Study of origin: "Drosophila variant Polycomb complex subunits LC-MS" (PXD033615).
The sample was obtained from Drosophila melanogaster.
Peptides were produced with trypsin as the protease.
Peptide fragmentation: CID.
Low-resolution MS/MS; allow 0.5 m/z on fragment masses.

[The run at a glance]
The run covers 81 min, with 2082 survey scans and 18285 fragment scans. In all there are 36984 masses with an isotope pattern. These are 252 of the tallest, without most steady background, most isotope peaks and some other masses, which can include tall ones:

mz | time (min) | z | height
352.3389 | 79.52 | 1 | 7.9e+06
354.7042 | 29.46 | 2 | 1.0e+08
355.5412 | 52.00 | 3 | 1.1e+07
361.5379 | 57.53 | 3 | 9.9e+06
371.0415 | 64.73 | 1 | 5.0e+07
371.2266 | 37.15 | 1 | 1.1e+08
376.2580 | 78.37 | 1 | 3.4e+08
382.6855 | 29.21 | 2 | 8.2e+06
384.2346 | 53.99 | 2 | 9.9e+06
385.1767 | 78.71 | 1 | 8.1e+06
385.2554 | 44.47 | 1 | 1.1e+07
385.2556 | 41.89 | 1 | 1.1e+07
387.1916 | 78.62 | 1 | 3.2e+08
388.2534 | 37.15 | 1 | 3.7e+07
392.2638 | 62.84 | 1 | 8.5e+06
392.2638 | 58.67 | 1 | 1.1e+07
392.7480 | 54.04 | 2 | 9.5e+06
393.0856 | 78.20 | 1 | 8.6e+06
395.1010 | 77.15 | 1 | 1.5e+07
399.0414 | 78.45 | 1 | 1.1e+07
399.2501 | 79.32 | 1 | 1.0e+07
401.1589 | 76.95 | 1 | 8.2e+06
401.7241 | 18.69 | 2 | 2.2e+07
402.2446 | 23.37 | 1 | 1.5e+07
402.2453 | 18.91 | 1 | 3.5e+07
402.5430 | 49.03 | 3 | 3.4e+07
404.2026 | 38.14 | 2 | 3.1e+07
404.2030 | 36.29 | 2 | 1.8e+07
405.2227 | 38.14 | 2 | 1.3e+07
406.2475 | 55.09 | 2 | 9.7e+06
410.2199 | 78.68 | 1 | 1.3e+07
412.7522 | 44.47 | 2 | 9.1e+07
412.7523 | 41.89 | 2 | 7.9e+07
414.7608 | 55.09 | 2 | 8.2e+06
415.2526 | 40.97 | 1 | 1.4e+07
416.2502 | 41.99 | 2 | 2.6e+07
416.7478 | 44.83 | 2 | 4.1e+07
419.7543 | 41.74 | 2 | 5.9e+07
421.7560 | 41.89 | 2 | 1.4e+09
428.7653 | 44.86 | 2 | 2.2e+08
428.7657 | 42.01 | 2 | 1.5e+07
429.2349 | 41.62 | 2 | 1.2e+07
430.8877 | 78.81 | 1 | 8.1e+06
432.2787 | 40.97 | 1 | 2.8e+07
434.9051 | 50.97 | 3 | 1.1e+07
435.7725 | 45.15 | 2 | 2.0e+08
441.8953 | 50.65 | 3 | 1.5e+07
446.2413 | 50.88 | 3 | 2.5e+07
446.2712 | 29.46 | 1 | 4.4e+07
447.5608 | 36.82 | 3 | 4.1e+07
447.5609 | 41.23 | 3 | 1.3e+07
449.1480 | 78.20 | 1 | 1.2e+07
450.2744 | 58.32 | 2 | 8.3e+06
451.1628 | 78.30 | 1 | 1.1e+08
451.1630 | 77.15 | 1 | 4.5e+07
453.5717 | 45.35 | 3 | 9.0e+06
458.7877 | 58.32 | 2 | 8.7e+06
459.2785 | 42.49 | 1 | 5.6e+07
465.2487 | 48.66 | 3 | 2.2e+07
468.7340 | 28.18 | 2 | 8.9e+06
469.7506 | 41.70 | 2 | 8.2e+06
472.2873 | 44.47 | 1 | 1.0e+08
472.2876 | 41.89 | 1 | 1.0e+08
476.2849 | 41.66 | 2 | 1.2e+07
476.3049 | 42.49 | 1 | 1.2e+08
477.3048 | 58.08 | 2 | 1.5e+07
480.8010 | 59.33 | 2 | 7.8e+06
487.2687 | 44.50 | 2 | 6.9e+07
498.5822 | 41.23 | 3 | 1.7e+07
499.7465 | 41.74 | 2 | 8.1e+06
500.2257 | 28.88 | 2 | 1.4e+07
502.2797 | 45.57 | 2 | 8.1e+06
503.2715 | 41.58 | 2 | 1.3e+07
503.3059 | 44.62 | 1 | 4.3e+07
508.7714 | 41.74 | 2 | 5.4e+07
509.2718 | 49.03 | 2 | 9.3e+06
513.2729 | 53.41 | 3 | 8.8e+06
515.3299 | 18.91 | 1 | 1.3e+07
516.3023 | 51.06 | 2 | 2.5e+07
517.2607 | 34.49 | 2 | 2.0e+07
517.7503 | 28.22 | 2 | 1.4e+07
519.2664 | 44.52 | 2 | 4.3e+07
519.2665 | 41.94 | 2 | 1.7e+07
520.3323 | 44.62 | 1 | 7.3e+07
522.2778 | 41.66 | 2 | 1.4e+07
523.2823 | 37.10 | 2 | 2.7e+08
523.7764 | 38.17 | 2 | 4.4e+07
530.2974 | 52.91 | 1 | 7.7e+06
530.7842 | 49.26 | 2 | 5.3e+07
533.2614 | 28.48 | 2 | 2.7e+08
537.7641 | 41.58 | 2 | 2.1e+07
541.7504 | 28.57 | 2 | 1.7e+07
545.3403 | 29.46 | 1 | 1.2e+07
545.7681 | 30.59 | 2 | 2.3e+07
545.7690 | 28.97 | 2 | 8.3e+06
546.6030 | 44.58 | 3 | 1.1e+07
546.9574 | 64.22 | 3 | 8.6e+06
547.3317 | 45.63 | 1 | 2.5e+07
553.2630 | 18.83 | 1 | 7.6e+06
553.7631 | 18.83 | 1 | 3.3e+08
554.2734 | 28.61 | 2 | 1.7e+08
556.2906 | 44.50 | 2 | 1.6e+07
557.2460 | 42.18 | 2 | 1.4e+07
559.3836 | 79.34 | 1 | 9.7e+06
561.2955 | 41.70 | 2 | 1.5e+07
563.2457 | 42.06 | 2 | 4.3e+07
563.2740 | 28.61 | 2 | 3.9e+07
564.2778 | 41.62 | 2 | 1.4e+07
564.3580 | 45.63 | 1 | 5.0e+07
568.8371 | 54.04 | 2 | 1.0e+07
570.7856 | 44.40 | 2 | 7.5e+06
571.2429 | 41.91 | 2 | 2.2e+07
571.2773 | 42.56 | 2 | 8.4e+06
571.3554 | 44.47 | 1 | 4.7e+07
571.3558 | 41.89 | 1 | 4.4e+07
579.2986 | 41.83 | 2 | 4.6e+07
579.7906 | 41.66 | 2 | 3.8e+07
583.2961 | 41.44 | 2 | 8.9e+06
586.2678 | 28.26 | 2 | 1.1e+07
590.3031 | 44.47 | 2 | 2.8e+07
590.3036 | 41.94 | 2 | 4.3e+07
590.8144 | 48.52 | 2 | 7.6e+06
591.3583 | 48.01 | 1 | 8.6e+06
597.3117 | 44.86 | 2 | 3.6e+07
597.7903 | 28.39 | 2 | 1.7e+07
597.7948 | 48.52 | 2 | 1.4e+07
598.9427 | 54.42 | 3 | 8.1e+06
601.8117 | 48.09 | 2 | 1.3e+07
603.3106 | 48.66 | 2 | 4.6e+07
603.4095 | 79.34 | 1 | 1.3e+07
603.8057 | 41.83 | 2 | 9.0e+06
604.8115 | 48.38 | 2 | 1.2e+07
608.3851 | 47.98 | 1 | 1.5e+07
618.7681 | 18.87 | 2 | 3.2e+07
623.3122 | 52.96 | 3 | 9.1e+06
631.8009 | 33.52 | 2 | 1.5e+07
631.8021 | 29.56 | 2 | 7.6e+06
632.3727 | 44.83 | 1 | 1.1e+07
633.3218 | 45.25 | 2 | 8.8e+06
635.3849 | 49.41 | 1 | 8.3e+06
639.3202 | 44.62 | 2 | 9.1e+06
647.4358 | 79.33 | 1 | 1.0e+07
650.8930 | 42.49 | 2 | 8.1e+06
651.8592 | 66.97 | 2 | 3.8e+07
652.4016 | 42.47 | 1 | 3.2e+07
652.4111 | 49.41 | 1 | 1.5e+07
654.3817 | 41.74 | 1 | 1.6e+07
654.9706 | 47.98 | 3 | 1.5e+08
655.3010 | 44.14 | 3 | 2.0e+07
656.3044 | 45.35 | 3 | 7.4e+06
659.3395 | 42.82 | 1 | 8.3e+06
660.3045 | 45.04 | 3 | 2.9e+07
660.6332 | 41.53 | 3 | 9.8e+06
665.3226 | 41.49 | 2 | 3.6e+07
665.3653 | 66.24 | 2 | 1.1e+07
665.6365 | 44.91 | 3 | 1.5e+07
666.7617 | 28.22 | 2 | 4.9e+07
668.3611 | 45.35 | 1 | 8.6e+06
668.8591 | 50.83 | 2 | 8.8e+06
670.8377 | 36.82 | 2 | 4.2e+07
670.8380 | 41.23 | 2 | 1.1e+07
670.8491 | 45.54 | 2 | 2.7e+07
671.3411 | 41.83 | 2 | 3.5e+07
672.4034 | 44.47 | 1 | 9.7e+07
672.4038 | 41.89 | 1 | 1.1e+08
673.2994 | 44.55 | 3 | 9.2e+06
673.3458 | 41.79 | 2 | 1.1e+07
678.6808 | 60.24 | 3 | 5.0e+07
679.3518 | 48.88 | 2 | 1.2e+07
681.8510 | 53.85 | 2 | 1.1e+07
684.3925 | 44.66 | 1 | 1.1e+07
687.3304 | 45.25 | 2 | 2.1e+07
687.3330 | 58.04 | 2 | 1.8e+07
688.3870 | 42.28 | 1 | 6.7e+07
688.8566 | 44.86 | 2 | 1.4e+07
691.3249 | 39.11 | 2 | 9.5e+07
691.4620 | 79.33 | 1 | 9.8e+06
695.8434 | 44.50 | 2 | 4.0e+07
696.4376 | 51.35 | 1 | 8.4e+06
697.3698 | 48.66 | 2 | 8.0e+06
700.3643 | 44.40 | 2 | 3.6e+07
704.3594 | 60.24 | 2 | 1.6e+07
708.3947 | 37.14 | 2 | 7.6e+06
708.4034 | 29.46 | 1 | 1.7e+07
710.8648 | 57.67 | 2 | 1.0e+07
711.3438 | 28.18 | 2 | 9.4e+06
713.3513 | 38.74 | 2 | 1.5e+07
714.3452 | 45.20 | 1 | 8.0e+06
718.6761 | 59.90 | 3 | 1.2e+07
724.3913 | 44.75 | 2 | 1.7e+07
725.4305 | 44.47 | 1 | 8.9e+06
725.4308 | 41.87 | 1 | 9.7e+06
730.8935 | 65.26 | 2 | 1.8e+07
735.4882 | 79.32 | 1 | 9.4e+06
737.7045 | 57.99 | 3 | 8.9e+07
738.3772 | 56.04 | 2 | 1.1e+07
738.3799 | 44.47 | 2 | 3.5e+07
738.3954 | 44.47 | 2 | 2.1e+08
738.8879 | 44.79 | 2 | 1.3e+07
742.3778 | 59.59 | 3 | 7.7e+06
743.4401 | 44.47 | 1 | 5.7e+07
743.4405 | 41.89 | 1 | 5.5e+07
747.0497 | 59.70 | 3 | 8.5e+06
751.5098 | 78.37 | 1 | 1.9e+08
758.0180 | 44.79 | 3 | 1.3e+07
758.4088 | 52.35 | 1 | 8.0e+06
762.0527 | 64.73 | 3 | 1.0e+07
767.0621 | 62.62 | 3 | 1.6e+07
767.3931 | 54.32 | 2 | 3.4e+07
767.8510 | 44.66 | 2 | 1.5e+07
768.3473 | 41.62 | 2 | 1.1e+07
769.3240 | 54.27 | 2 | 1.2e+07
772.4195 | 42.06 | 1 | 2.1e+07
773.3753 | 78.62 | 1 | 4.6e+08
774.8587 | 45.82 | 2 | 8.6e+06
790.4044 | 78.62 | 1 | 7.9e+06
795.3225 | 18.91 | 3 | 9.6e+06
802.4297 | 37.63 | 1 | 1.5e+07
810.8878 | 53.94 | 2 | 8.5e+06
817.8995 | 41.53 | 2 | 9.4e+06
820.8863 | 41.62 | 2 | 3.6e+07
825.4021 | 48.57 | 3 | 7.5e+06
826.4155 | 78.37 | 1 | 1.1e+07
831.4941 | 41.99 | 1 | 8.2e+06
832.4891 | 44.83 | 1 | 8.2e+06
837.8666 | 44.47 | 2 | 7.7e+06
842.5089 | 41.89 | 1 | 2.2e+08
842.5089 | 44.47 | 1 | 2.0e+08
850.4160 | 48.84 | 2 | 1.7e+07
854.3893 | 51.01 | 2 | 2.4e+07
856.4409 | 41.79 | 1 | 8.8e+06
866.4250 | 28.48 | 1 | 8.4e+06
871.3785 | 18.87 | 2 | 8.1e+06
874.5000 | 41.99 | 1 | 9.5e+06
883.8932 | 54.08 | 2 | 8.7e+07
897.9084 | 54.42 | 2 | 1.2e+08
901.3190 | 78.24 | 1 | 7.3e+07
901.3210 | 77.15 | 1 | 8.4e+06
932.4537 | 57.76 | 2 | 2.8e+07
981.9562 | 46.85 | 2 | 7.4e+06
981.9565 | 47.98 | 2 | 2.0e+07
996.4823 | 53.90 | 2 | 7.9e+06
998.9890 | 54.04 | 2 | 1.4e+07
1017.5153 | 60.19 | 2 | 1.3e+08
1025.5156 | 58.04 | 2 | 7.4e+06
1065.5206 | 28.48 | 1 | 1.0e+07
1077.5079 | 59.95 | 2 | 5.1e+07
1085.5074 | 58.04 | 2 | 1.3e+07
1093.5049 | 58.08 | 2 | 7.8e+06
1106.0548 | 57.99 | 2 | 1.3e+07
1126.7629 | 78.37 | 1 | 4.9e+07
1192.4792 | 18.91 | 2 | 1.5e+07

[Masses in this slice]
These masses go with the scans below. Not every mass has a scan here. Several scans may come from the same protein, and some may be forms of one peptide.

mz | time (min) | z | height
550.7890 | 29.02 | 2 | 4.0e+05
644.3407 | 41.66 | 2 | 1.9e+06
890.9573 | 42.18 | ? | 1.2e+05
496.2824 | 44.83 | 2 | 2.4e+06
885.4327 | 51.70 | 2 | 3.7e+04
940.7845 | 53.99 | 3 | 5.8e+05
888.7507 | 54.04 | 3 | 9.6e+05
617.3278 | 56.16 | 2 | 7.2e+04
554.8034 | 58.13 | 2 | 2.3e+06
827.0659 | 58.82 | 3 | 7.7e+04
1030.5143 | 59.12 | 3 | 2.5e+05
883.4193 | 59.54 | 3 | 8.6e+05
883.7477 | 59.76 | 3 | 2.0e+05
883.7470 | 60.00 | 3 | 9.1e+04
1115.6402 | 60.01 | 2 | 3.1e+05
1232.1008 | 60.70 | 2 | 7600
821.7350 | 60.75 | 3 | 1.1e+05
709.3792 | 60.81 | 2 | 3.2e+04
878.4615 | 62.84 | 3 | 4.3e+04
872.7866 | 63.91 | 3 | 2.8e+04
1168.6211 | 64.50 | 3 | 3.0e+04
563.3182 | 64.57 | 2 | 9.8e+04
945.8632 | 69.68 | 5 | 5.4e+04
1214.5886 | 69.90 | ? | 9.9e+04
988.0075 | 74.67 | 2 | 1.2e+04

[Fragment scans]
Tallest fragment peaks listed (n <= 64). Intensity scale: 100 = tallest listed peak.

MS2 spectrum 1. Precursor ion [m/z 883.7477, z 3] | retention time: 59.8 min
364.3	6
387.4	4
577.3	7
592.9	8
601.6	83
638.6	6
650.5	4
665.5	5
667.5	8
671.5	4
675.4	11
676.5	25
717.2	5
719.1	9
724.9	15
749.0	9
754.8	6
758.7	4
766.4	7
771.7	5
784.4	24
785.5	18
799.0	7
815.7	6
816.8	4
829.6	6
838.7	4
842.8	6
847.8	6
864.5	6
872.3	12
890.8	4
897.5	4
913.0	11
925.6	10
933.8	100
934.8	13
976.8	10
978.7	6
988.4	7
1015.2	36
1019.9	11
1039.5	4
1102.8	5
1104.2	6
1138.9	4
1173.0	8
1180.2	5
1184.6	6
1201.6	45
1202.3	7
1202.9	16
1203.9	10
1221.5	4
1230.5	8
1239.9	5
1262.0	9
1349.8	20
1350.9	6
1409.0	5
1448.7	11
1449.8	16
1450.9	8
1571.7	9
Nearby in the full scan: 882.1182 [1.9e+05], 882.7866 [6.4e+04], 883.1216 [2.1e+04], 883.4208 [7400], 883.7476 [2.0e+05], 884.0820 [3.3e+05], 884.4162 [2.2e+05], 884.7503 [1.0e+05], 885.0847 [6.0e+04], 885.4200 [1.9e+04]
Best candidate: SGDVDFYPN(+0.98)GPAAGVPGASNVVEAAMR - 0.85
Protein: Vitellogenin-1 (Yp1, P02843)
Annotation:
y5: 577.3
y12 2+: 601.6
b14 2+: 675.4
y6: 676.5
b15 2+: 724.9
b7-H2O: 766.4
b7: 784.4
y17 2+: 799.0
y20 2+: 933.8
y9: 976.8
y21 2+: 1015.2
y12-NH3: 1184.6
y12: 1201.6
b12: 1221.5
b14: 1349.8
b14 isotope: 1350.9
b15: 1448.7

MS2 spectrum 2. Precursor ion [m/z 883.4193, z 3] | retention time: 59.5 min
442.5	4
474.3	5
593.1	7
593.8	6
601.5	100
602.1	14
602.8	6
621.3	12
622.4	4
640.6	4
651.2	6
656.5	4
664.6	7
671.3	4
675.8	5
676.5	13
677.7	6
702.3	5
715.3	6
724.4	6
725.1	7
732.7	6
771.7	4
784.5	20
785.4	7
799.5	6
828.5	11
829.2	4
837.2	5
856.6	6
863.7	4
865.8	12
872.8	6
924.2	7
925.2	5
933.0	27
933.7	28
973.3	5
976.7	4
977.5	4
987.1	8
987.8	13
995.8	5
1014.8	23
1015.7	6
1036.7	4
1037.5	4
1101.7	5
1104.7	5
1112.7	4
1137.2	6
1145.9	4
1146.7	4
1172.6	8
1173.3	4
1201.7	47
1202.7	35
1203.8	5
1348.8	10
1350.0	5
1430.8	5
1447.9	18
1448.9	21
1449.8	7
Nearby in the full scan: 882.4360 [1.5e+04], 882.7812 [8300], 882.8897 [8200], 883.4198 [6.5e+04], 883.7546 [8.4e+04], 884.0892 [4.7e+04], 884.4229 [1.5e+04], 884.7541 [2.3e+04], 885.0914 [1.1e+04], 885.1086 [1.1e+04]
Compared with scan 1, this peptide measures about 0.99 Da lighter. The peaks in common include that scan's b7, y6, y9, y12, y12 2+ and y21 2+.
Best candidate: SGDVDFYPNGPAAGVPGASNVVEAAMR - 0.90
Protein: Vitellogenin-1 (Yp1, P02843)
Annotation:
b5: 474.3
y12 2+: 601.5
b6: 621.3
b6 isotope: 622.4
y13 2+: 651.2
y6: 676.5
y6 isotope: 677.7
b7: 784.5
b7 isotope: 785.4
b18 2+: 837.2
y20 2+: 933.0
y9: 976.7
b21 2+: 987.1
y21 2+: 1014.8
b22 2+: 1036.7
y11: 1104.7
y23 2+: 1145.9
y12: 1201.7
y12 isotope: 1202.7
b14: 1348.8
b14 isotope: 1350.0
b15: 1447.9

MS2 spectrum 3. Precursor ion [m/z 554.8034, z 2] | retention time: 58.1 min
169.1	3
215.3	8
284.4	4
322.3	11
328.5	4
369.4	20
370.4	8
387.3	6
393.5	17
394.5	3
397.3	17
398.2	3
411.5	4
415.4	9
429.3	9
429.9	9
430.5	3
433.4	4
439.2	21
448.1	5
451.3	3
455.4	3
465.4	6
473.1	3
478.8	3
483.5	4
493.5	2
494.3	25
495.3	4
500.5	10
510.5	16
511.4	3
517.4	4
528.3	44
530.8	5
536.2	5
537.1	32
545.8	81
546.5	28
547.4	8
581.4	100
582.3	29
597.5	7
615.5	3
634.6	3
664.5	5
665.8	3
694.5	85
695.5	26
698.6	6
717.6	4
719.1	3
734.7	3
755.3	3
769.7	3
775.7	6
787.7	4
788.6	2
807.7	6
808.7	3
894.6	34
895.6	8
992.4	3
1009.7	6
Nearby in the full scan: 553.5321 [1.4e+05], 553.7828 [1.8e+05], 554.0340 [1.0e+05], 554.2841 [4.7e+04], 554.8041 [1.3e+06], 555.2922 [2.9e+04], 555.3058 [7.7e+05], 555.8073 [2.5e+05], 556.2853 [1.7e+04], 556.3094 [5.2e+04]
Best candidate: VDSLLSTAFR - 0.99
Protein: Zinc finger protein jing (jing, Q7KHG2)
Annotation:
b2: 215.3
y2: 322.3
a4: 387.3
y3: 393.5
y3 isotope: 394.5
b4-H2O: 397.3
b4-H2O isotope: 398.2
b4: 415.4
y4: 494.3
y4 isotope: 495.3
a5: 500.5
b5-H2O: 510.5
b5-H2O isotope: 511.4
b5: 528.3
precursor-H2O 2+: 545.8
y5: 581.4
y5 isotope: 582.3
b6-H2O: 597.5
b6: 615.5
y6: 694.5
y6 isotope: 695.5
b7-H2O: 698.6
b8: 787.7
b8 isotope: 788.6
y7: 807.7
y7 isotope: 808.7
y8: 894.6
y8 isotope: 895.6
y9: 1009.7

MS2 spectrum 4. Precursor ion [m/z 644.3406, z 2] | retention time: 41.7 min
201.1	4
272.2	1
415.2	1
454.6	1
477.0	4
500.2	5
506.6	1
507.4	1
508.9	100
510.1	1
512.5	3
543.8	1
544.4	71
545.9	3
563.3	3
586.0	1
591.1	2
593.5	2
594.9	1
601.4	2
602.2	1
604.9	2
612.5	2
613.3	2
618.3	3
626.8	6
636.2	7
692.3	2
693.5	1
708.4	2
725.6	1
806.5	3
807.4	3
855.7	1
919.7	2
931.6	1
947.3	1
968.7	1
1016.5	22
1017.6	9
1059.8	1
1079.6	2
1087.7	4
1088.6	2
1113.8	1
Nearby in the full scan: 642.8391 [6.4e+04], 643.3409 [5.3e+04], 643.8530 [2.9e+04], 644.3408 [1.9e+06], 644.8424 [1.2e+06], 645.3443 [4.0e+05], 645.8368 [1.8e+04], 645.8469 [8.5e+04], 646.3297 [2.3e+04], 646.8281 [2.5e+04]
Best candidate: TVAPLNEM(+15.99)IQR - 0.99
Protein: Vitellogenin-1 (Yp1, P02843)
Annotation:
b2: 201.1
y8 2+: 508.9
y9 2+: 544.4
y4: 563.3
y6: 806.5
y8: 1016.5
y8 isotope: 1017.6
y9: 1087.7
y9 isotope: 1088.6

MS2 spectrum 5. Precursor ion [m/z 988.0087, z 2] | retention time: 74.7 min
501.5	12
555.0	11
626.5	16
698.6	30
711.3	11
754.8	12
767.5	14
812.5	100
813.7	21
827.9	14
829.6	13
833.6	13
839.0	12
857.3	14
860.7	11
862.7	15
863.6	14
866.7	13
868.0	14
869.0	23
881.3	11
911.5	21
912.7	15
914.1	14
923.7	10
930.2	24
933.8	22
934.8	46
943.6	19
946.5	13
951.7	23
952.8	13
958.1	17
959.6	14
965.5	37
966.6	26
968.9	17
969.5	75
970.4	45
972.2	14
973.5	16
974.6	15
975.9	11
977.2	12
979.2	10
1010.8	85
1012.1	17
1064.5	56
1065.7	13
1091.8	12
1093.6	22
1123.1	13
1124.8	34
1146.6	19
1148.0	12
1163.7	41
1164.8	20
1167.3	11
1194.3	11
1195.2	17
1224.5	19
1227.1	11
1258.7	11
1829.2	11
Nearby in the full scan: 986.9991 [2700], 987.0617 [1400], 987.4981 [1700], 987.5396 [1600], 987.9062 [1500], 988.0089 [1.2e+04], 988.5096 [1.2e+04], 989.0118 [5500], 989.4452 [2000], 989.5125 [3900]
Best candidate: (-17.03)-QEPSYYDVVVNPIDLLK - 0.99
Protein: FI03643p (polybromo-RA, B7FNJ0)
Annotation:
y6: 698.6
y7: 812.5
y7 isotope: 813.7
y15 2+: 868.0
y8: 911.5
y8 isotope: 912.7
b8: 965.5
b8 isotope: 966.6
precursor-H2O 2+: 979.2
y9: 1010.8
b9: 1064.5
b9 isotope: 1065.7
y10-H2O: 1091.8
b10-NH3: 1146.6
b10: 1163.7
b10 isotope: 1164.8

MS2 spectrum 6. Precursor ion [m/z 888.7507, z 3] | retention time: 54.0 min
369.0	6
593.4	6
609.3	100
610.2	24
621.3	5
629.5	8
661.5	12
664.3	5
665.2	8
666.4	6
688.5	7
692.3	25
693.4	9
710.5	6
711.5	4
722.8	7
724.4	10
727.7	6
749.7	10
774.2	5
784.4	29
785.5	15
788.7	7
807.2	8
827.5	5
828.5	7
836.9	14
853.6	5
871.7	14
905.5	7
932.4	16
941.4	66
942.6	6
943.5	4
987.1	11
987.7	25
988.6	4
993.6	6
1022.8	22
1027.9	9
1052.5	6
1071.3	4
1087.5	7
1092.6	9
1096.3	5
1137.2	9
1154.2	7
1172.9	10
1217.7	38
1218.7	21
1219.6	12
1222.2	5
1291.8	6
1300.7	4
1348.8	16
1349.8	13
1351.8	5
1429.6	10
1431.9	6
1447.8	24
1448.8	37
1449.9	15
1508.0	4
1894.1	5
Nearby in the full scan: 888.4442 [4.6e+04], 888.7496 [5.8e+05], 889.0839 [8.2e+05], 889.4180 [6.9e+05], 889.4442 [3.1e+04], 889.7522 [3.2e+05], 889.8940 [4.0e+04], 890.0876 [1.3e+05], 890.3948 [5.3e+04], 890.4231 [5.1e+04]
Relative to scan 2, the neutral mass is about 15.99 Da heavier. Shared peaks include that scan's b6, b7, b14, b15, b18 2+ and b21 2+. Shifted by that mass, divided by the ion's charge: scan 2's y6 to 692.3, y12 to 1217.7, y12 2+ to 609.3, y20 2+ to 941.4, y21 2+ to 1022.8.
Best candidate: SGDVDFYPNGPAAGVPGASNVVEAAM(+15.99)R - 0.90
Protein: Vitellogenin-1 (Yp1, P02843)
Annotation:
y5: 593.4
y12 2+: 609.3
b6: 621.3
y6: 692.3
y6 isotope: 693.4
y15 2+: 722.8
b15 2+: 724.4
y16-H2O 2+: 749.7
b7: 784.4
b7 isotope: 785.5
y17 2+: 807.2
b18 2+: 836.9
b19-H2O 2+: 871.7
y8: 905.5
y20-H2O 2+ or y20-NH3 2+: 932.4
y20 2+: 941.4
b21 2+: 987.1
y21 2+: 1022.8
b22-H2O 2+: 1027.9
b10: 1052.5
y22 2+: 1096.3
y12: 1217.7
y12 isotope: 1218.7
b13: 1291.8
b14: 1348.8
b14 isotope: 1349.8
b15-H2O: 1429.6
b15: 1447.8

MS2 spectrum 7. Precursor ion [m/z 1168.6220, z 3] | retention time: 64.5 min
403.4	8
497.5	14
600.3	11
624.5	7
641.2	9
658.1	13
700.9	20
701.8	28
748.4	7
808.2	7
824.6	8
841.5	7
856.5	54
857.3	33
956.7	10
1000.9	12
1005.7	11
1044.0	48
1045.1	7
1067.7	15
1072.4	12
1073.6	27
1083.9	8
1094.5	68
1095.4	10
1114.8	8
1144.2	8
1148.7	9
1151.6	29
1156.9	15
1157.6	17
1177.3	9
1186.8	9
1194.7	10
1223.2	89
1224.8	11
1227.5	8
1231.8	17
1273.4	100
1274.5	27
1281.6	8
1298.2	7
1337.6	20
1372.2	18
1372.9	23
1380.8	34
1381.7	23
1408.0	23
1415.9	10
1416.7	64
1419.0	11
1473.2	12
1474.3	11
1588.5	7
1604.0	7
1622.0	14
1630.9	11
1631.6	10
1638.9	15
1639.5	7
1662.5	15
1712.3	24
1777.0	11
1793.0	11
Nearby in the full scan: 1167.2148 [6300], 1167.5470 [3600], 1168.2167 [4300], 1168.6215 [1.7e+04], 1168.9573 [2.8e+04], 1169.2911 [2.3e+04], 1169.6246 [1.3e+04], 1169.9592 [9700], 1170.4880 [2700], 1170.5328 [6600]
Best candidate: VETTELASQTGSLTSSSIPTISLKPQSFAGQLPK - 0.99
Protein: Zinc finger protein jing (jing, Q7KHG2)
Annotation:
y15 2+: 808.2
y16 2+: 856.5
y18 2+: 956.7
y20 2+: 1044.0
y10: 1072.4
y21 2+: 1094.5
y23 2+: 1194.7
y24 2+: 1223.2
y25 2+: 1273.4
y26 2+: 1337.6
b27 2+: 1372.9
y27 2+: 1380.8
y28 2+: 1416.7
b32-H2O 2+: 1622.0
b32 2+: 1630.9
b18: 1793.0

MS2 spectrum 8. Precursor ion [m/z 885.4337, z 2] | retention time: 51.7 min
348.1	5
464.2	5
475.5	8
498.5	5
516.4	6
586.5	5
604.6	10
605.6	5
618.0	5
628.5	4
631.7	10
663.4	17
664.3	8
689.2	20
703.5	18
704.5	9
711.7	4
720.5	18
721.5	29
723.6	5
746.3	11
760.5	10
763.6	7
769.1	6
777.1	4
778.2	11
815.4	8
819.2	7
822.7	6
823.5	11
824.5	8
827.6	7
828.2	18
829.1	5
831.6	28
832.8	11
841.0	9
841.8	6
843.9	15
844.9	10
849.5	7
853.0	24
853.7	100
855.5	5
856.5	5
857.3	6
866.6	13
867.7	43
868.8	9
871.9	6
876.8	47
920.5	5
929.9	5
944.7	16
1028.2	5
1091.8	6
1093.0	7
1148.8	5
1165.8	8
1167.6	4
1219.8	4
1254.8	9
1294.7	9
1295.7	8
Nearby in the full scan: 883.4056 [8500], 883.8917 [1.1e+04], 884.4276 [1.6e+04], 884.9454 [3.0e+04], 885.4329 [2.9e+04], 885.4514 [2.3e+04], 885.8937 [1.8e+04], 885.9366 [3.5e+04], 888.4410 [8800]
Best candidate: DVDN(+0.98)AYM(+15.99)IKVELQSK - 0.90
Annotation:
y4: 475.5
b5: 516.4
y5-H2O: 586.5
y5: 604.6
y5 isotope: 605.6
y11 2+: 663.4
y6: 703.5
y6 isotope: 704.5
y14 2+: 828.2
y7: 831.6
y7 isotope: 832.8
precursor-H2O 2+: 876.8
y8: 944.7
y9: 1091.8
b10-H2O: 1148.8
y10: 1254.8
b11: 1295.7

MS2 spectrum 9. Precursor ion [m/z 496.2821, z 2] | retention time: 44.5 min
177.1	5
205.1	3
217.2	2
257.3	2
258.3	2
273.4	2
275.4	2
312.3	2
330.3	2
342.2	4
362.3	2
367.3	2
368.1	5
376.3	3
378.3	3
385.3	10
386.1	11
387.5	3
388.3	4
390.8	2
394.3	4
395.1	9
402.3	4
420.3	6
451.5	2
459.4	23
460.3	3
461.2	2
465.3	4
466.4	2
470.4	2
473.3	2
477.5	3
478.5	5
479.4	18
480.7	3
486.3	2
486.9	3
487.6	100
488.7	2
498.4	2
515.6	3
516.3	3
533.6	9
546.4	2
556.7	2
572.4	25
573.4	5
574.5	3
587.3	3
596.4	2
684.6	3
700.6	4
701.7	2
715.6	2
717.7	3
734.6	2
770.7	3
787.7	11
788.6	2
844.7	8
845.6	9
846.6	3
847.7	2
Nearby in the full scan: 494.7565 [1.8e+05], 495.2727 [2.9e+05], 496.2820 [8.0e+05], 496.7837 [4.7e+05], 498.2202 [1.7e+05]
Best candidate: FGSQLALQK - 0.99
Protein: Zinc finger protein jing (jing, Q7KHG2)
Annotation:
b2: 205.1
y2-H2O: 257.3
y2-NH3: 258.3
y7-H2O 2+: 385.3
y3: 388.3
b4-H2O: 402.3
b4: 420.3
y4: 459.4
y4 isotope: 460.3
precursor-H2O 2+: 487.6
b5: 533.6
y5: 572.4
y5 isotope: 573.4
b6-NH3: 587.3
y7: 787.7
y7 isotope: 788.6
y8: 844.7
b8: 845.6
b8 isotope: 846.6

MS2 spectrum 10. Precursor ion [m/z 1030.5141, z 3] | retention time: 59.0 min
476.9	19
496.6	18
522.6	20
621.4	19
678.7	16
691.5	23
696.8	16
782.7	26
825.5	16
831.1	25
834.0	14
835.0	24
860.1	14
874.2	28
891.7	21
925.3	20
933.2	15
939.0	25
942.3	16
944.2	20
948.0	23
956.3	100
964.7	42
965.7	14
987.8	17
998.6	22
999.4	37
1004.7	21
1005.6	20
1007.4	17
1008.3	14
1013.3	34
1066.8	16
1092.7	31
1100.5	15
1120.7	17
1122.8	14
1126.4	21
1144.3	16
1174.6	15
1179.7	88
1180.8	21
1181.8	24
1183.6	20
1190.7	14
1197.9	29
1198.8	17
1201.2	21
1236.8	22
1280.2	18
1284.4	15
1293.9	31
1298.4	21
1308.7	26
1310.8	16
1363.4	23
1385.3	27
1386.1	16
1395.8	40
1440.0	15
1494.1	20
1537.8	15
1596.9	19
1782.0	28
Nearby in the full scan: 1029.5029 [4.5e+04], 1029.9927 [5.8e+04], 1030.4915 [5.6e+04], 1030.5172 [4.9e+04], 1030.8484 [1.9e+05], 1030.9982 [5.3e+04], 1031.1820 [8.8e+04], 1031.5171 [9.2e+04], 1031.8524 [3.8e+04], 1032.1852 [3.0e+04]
Best candidate: LRDLPTPESGIGGSLSNSESSNSIADAISSK - 0.90
Protein: Zinc finger protein jing (jing, Q7KHG2)
Annotation:
y7: 691.5
b18 2+ or y9: 891.7
b19 2+ or y20 2+: 956.3
b20 2+: 999.4
y10: 1005.6
b10: 1066.8
y11: 1092.7
y12: 1179.7
y12 isotope: 1180.8
y25 2+: 1197.9
b12: 1236.8
b26-H2O 2+: 1284.4
y13: 1308.7
b28 2+: 1385.3
y14: 1395.8
y16: 1596.9
b18: 1782.0

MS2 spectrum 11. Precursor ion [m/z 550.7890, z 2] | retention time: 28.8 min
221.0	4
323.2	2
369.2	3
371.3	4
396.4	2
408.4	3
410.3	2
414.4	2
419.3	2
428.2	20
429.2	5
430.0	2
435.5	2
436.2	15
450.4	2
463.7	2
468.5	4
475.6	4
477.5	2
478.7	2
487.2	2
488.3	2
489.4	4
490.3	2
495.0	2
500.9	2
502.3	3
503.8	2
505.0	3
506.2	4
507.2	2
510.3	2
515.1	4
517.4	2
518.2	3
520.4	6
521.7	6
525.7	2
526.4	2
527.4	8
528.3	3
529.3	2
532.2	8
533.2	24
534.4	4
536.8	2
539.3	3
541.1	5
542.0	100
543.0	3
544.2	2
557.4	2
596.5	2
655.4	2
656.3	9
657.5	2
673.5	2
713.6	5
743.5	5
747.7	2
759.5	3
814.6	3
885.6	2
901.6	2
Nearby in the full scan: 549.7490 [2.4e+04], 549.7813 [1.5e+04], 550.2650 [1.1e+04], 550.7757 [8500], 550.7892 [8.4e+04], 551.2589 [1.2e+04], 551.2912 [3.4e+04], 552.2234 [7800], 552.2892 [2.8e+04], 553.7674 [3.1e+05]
Best candidate: QSATGEVPVGR - 0.99
Protein: LD34181p (SA1, Q9VM62)
Annotation:
b4-NH3: 371.3
y4-H2O: 410.3
y4: 428.2
y4 isotope: 429.2
y5: 527.4
y5 isotope: 528.3
precursor-H2O 2+: 542.0
y6 or b7-NH3: 656.3
y7: 713.6

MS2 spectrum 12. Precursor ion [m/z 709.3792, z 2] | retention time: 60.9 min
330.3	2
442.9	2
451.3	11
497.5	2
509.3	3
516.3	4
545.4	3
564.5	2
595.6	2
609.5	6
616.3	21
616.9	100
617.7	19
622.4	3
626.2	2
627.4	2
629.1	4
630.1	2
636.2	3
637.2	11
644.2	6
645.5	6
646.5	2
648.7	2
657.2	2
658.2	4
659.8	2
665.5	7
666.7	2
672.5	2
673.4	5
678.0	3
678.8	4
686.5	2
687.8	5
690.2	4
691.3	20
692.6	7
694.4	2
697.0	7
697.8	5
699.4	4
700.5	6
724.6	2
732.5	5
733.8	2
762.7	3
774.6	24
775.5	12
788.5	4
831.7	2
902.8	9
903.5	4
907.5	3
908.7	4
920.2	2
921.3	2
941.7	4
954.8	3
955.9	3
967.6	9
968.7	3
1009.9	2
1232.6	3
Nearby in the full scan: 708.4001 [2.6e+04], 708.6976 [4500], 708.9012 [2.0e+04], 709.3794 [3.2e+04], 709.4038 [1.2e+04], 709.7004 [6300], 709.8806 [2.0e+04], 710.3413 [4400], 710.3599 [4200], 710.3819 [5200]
Best candidate: AEEWQPLILYR - 0.99
Protein: LD34181p (SA1, Q9VM62)
Annotation:
b3: 330.3
y3: 451.3
b4: 516.3
y4: 564.5
a5: 616.3
b5-H2O: 626.2
b5-NH3: 627.4
b5: 644.2
y6: 774.6
y6 isotope: 775.5
y7: 902.8
b8: 967.6
b8 isotope: 968.7

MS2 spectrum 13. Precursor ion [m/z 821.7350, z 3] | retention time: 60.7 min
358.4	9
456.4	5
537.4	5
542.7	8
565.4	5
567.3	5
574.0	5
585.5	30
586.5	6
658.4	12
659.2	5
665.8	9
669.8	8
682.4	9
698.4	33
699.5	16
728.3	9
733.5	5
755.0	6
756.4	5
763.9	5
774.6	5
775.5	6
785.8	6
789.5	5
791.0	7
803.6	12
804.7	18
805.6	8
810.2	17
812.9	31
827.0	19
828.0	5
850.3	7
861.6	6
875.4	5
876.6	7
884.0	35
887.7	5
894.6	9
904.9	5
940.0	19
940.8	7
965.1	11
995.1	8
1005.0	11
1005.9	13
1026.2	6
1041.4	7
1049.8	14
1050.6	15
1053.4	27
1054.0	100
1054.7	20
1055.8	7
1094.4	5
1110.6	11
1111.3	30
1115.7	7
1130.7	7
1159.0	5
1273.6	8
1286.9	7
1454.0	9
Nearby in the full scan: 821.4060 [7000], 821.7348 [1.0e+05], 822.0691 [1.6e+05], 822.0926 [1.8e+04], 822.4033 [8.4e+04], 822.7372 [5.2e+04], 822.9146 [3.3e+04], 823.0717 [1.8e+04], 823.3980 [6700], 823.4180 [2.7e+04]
Best candidate: AYMGIDTAHDLEGDYILQVNPK - 0.90
Protein: Vitellogenin-1 (Yp1, P02843)
Annotation:
y3: 358.4
y5-H2O: 567.3
y10 2+: 574.0
y5: 585.5
y5 isotope: 586.5
y6: 698.4
y6 isotope: 699.5
b15 2+: 827.0
b17 2+: 940.0
b18-H2O 2+: 995.1
y19 2+: 1049.8
b19 2+: 1054.0
b20 2+: 1110.6
b21 2+: 1159.0

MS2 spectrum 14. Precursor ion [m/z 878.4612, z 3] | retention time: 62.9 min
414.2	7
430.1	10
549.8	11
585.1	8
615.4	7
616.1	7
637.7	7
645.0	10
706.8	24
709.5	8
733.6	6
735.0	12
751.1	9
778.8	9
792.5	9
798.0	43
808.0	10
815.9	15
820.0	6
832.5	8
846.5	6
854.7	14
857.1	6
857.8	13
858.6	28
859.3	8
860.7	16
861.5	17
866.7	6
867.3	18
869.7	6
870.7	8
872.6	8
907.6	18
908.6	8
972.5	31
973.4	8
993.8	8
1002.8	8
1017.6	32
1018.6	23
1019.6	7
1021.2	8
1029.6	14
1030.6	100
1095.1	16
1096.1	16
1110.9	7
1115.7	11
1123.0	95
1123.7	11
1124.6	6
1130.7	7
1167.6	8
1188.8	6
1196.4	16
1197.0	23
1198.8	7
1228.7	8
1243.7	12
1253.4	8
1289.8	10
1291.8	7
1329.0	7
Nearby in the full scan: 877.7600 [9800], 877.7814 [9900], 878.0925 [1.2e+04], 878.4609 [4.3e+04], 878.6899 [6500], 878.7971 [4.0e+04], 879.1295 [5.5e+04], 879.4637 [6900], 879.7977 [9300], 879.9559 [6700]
Best candidate: QNFGEDEVTIIVTGLPQTSETVKK - 0.99
Protein: Vitellogenin-1 (Yp1, P02843)
Annotation:
b4-NH3: 430.1
y12 2+: 645.0
y14 2+: 751.1
y7: 792.5
y22 3+: 798.0
y15 2+: 808.0
b16 2+ or y16 2+: 857.8
precursor-H2O 3+: 872.6
y17 2+: 907.6
y9: 1017.6
y9 isotope: 1018.6
y19 2+: 1029.6
y21 2+: 1123.0
y22 2+: 1196.4
y23 2+: 1253.4

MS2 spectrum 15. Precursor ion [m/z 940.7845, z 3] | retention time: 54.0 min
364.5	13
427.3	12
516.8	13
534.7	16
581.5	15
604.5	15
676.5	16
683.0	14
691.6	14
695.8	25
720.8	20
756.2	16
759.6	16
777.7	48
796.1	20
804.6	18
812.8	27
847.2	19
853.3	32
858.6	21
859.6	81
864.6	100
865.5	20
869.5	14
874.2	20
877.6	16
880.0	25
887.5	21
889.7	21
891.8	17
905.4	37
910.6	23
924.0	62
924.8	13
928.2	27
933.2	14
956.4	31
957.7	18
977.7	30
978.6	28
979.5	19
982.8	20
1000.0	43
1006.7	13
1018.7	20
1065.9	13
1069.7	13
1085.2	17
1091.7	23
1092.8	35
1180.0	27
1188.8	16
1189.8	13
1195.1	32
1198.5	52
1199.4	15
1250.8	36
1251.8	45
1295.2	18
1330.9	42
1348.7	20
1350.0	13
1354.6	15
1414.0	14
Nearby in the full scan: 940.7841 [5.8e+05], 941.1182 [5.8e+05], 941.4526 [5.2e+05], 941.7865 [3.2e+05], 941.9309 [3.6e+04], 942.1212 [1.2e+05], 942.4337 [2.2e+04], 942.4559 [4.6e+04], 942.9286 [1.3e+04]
Relative to scan 10, this peptide measures about 269.19 Da lighter. Shared peaks include scan 10's y7, y11 and y12. Moved by the same mass, divided by the ion's charge: scan 10's b28 2+ to 1250.8 (b26 2+ here).
Best candidate: DLPTPESGIGGSLSNSESSNSIADAISSK - 0.90
Protein: Zinc finger protein jing (jing, Q7KHG2)
Annotation:
b4: 427.3
y7: 691.6
y8: 804.6
y9: 891.8
b9: 910.6
y20 2+: 956.4
b21-H2O 2+: 1000.0
b11-H2O: 1006.7
b22 2+: 1065.9
y11: 1092.8
y12: 1180.0
b26 2+: 1250.8

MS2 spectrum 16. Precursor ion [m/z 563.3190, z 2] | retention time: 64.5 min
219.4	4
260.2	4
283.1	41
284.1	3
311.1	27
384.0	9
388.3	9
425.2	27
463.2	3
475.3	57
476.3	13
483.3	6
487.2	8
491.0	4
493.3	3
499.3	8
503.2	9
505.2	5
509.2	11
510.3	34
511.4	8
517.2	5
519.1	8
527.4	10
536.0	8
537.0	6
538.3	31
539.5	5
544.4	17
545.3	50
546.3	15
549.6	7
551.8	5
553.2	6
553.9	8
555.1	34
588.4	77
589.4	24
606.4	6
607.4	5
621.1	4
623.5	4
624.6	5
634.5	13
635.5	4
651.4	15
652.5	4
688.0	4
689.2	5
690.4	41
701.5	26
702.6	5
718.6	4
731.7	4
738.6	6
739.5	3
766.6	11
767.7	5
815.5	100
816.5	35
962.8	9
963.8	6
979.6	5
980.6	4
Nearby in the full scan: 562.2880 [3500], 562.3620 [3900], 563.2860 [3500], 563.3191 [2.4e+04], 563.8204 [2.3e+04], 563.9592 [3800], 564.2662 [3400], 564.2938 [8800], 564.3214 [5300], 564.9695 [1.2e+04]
Best candidate: YFNILSQLK - 0.99
Protein: Zinc finger protein jing (jing, Q7KHG2)
Annotation:
y2: 260.2
a2: 283.1
b2: 311.1
y3: 388.3
b3: 425.2
y4: 475.3
y4 isotope: 476.3
b4: 538.3
y5: 588.4
y5 isotope: 589.4
b5: 651.4
b5 isotope: 652.5
y6: 701.5
y6 isotope: 702.6
y7: 815.5
y7 isotope: 816.5
y8: 962.8
y8 isotope: 963.8
b8: 979.6

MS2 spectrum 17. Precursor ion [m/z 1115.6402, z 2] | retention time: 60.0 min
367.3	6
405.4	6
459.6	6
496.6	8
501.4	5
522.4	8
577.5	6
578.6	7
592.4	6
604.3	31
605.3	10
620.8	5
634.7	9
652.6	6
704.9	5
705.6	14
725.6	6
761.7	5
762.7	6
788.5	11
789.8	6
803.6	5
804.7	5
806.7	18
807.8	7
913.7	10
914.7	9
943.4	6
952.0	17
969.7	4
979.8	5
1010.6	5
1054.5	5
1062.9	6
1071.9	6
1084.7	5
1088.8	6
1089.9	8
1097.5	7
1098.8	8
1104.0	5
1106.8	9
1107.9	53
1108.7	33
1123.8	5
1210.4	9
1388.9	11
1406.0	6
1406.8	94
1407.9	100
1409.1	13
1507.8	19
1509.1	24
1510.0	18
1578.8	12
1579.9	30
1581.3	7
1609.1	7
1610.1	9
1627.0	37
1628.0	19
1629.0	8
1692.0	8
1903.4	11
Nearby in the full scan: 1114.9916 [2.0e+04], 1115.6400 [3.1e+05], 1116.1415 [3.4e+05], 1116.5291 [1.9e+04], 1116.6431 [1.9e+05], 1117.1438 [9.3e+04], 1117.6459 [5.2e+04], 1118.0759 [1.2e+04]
Best candidate: VGTAPIIATPTTPPPLVPTSATK - 0.90
Protein: Zinc finger protein jing (jing, Q7KHG2)
Annotation:
y6: 604.3
y6 isotope: 605.3
b7: 652.6
b8-H2O: 705.6
b9-H2O: 806.7
b9-H2O isotope: 807.8
y9: 913.7
y19 2+: 952.0
y10: 1010.6
precursor-H2O 2+: 1106.8
y11: 1107.9
y11 isotope: 1108.7
b12: 1123.8
y14-H2O: 1388.9
y14: 1406.8
y14 isotope: 1407.9
y15: 1507.8
y16: 1578.8
b17-H2O: 1609.1
b17: 1627.0
b17 isotope: 1628.0
y17: 1692.0

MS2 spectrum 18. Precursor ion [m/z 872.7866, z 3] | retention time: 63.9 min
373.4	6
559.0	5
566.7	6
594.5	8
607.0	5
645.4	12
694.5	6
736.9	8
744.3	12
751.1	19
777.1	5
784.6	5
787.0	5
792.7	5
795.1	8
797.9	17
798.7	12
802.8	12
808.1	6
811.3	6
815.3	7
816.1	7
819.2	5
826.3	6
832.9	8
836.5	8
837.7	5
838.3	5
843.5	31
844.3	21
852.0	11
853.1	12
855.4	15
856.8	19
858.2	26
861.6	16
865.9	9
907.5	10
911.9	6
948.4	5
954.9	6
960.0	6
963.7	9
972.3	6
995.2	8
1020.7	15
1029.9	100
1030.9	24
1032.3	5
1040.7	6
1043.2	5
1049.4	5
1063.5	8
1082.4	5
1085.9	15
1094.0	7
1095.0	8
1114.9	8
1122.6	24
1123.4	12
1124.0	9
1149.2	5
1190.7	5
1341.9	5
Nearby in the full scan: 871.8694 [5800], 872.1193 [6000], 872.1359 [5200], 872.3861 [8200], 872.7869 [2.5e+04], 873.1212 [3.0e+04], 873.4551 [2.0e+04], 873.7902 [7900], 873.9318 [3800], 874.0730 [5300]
Relative to scan 14, the neutral mass is about 17.02 Da lighter. Shared peaks include that scan's y14 2+, y17 2+, y19 2+ and y22 3+.
Best candidate: (-17.03)-QNFGEDEVTIIVTGLPQTSETVKK - 0.90
Protein: Vitellogenin-1 (Yp1, P02843)
Annotation:
y11 2+: 594.5
y13 2+: 694.5
b14 2+: 744.3
y14 2+: 751.1
y22 3+: 797.9
y16 2+: 858.2
y17 2+: 907.5
y18 2+: 972.3
y19-H2O 2+: 1020.7
y19 2+: 1029.9
y20 2+: 1094.0

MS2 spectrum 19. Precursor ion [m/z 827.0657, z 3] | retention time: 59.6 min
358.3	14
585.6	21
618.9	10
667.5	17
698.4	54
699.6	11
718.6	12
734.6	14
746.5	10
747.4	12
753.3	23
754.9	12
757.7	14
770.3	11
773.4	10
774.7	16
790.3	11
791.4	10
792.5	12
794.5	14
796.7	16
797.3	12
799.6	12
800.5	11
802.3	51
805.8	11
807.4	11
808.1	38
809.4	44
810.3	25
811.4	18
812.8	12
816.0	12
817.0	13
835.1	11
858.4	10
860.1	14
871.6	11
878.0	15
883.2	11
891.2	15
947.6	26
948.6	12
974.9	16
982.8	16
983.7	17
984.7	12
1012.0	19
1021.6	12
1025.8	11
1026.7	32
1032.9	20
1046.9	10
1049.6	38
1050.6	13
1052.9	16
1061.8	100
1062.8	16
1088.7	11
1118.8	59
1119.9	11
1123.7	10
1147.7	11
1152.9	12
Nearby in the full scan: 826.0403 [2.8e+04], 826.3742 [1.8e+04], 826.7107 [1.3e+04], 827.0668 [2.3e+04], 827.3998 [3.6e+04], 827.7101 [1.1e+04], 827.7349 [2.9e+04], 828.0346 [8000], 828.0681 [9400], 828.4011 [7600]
Against scan 13, this peptide measures about 15.99 Da heavier. The peaks in common include scan 13's y3, y5, y6 and y19 2+. Moved by the same mass, divided by the ion's charge: that scan's b15 2+ to 835.1, b19 2+ to 1061.8, b20 2+ to 1118.8.
Best candidate: AYM(+15.99)GIDTAHDLEGDYILQVNPK - 0.90
Protein: Vitellogenin-1 (Yp1, P02843)
Annotation:
y3: 358.3
y5: 585.6
b6 or b12 2+: 667.5
y6: 698.4
b15 2+: 835.1
y8: 974.9
y19 2+: 1049.6
b19 2+: 1061.8
b20 2+: 1118.8

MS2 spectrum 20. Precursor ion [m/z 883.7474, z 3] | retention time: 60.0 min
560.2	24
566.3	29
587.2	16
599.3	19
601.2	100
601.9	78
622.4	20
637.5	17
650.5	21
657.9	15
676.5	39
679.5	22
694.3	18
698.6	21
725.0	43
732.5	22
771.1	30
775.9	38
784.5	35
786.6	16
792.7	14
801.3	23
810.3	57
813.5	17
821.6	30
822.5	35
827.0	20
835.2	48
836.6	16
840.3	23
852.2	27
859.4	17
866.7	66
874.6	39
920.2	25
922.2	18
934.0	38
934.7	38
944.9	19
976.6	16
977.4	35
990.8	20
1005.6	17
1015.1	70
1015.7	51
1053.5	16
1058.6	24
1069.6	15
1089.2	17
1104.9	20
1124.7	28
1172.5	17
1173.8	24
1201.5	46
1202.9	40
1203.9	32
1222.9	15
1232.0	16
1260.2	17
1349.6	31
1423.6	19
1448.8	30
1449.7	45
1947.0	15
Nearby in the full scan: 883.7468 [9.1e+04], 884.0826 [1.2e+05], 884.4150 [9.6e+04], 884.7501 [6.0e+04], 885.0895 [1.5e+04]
Same precursor as scan 1 and at about the same time. Shared peaks include scan 1's b14, b15, b15 2+, y6, y9, y12, y20 2+ and y21 2+.
Best candidate: SGDVDFYPN(+0.98)GPAAGVPGASNVVEAAMR - 0.85
Protein: Vitellogenin-1 (Yp1, P02843)
Annotation:
y6: 676.5
y14 2+: 679.5
b15 2+: 725.0
b7: 784.5
y20 2+: 934.0
y9: 976.6
y21 2+: 1015.1
b10: 1053.5
y11: 1104.9
y12: 1201.5
b14: 1349.6
b15: 1448.8

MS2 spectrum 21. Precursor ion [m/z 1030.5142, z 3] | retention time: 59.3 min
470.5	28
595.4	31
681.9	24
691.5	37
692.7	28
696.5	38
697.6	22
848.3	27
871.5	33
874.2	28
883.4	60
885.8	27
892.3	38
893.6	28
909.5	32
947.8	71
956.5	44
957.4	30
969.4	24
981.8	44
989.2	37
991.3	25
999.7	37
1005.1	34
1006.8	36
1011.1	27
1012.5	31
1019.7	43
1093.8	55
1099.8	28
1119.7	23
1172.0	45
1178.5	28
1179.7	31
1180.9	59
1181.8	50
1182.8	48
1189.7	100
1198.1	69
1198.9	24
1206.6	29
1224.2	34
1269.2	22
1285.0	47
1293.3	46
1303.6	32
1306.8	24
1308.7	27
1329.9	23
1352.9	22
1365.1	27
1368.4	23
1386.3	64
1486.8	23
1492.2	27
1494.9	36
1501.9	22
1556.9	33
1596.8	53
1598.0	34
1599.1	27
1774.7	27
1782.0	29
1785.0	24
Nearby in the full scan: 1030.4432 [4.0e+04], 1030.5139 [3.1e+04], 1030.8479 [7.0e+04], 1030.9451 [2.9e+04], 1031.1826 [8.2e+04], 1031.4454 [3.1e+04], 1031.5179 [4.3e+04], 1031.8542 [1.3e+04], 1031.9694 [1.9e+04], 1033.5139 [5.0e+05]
Same precursor as scan 10 and at about the same time. Recurring here: scan 10's b18, b20 2+, y7, y13 and y16.
Best candidate: LRDLPTPESGIGGSLSNSESSNSIADAISSK - 0.90
Protein: Zinc finger protein jing (jing, Q7KHG2)
Annotation:
b5: 595.4
y7: 691.5
b6: 696.5
b6 isotope: 697.6
b17 2+: 848.3
b20 2+: 999.7
y21 2+: 1012.5
b22 2+: 1099.8
y12 or b11: 1179.7
b26 2+: 1293.3
y13: 1308.7
y16: 1596.8
b18: 1782.0

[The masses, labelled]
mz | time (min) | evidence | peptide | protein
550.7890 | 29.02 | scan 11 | QSATGEVPVGR | SA1
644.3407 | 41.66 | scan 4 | TVAPLNEM(+15.99)IQR | Yp1
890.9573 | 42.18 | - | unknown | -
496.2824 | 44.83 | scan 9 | FGSQLALQK | jing
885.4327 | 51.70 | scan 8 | DVDN(+0.98)AYM(+15.99)IKVELQSK | -
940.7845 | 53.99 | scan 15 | DLPTPESGIGGSLSNSESSNSIADAISSK | jing
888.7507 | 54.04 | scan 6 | SGDVDFYPNGPAAGVPGASNVVEAAM(+15.99)R | Yp1
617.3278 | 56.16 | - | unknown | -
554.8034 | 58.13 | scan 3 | VDSLLSTAFR | jing
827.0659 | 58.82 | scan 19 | AYM(+15.99)GIDTAHDLEGDYILQVNPK | Yp1
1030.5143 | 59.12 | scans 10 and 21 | LRDLPTPESGIGGSLSNSESSNSIADAISSK | jing
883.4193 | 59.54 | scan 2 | SGDVDFYPNGPAAGVPGASNVVEAAMR | Yp1
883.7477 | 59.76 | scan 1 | SGDVDFYPN(+0.98)GPAAGVPGASNVVEAAMR | Yp1
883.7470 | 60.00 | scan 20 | SGDVDFYPN(+0.98)GPAAGVPGASNVVEAAMR | Yp1
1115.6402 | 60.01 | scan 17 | VGTAPIIATPTTPPPLVPTSATK | jing
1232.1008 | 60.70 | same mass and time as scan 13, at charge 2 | AYMGIDTAHDLEGDYILQVNPK | Yp1
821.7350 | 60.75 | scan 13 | AYMGIDTAHDLEGDYILQVNPK | Yp1
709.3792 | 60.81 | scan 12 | AEEWQPLILYR | SA1
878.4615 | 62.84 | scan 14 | QNFGEDEVTIIVTGLPQTSETVKK | Yp1
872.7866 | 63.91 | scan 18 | (-17.03)-QNFGEDEVTIIVTGLPQTSETVKK | Yp1
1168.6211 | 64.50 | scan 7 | VETTELASQTGSLTSSSIPTISLKPQSFAGQLPK | jing
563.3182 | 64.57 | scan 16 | YFNILSQLK | jing
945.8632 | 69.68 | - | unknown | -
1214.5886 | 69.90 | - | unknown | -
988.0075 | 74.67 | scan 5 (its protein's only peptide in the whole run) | (-17.03)-QEPSYYDVVVNPIDLLK | polybromo-RA (rests on one peptide)

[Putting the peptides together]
- Scans 1, 2, 4, 6, 13, 14, 18, 19 and 20: 4 peptides of Vitellogenin-1 (Yp1, P02843). These scans cover residues 104-114, 119-142, 322-348 and 386-407 of its 439 residues.
- Scans 3, 7, 9, 10, 15, 16, 17 and 21: 7 peptides of Zinc finger protein jing (jing, Q7KHG2). These scans cover residues 191-199, 683-705, 820-853, 1014-1044, 1225-1233 and 1370-1379 of its 1486 residues.
- Scans 11 and 12: 2 peptides of LD34181p (SA1, Q9VM62). These scans cover residues 563-573 and 1071-1081 of its 1127 residues.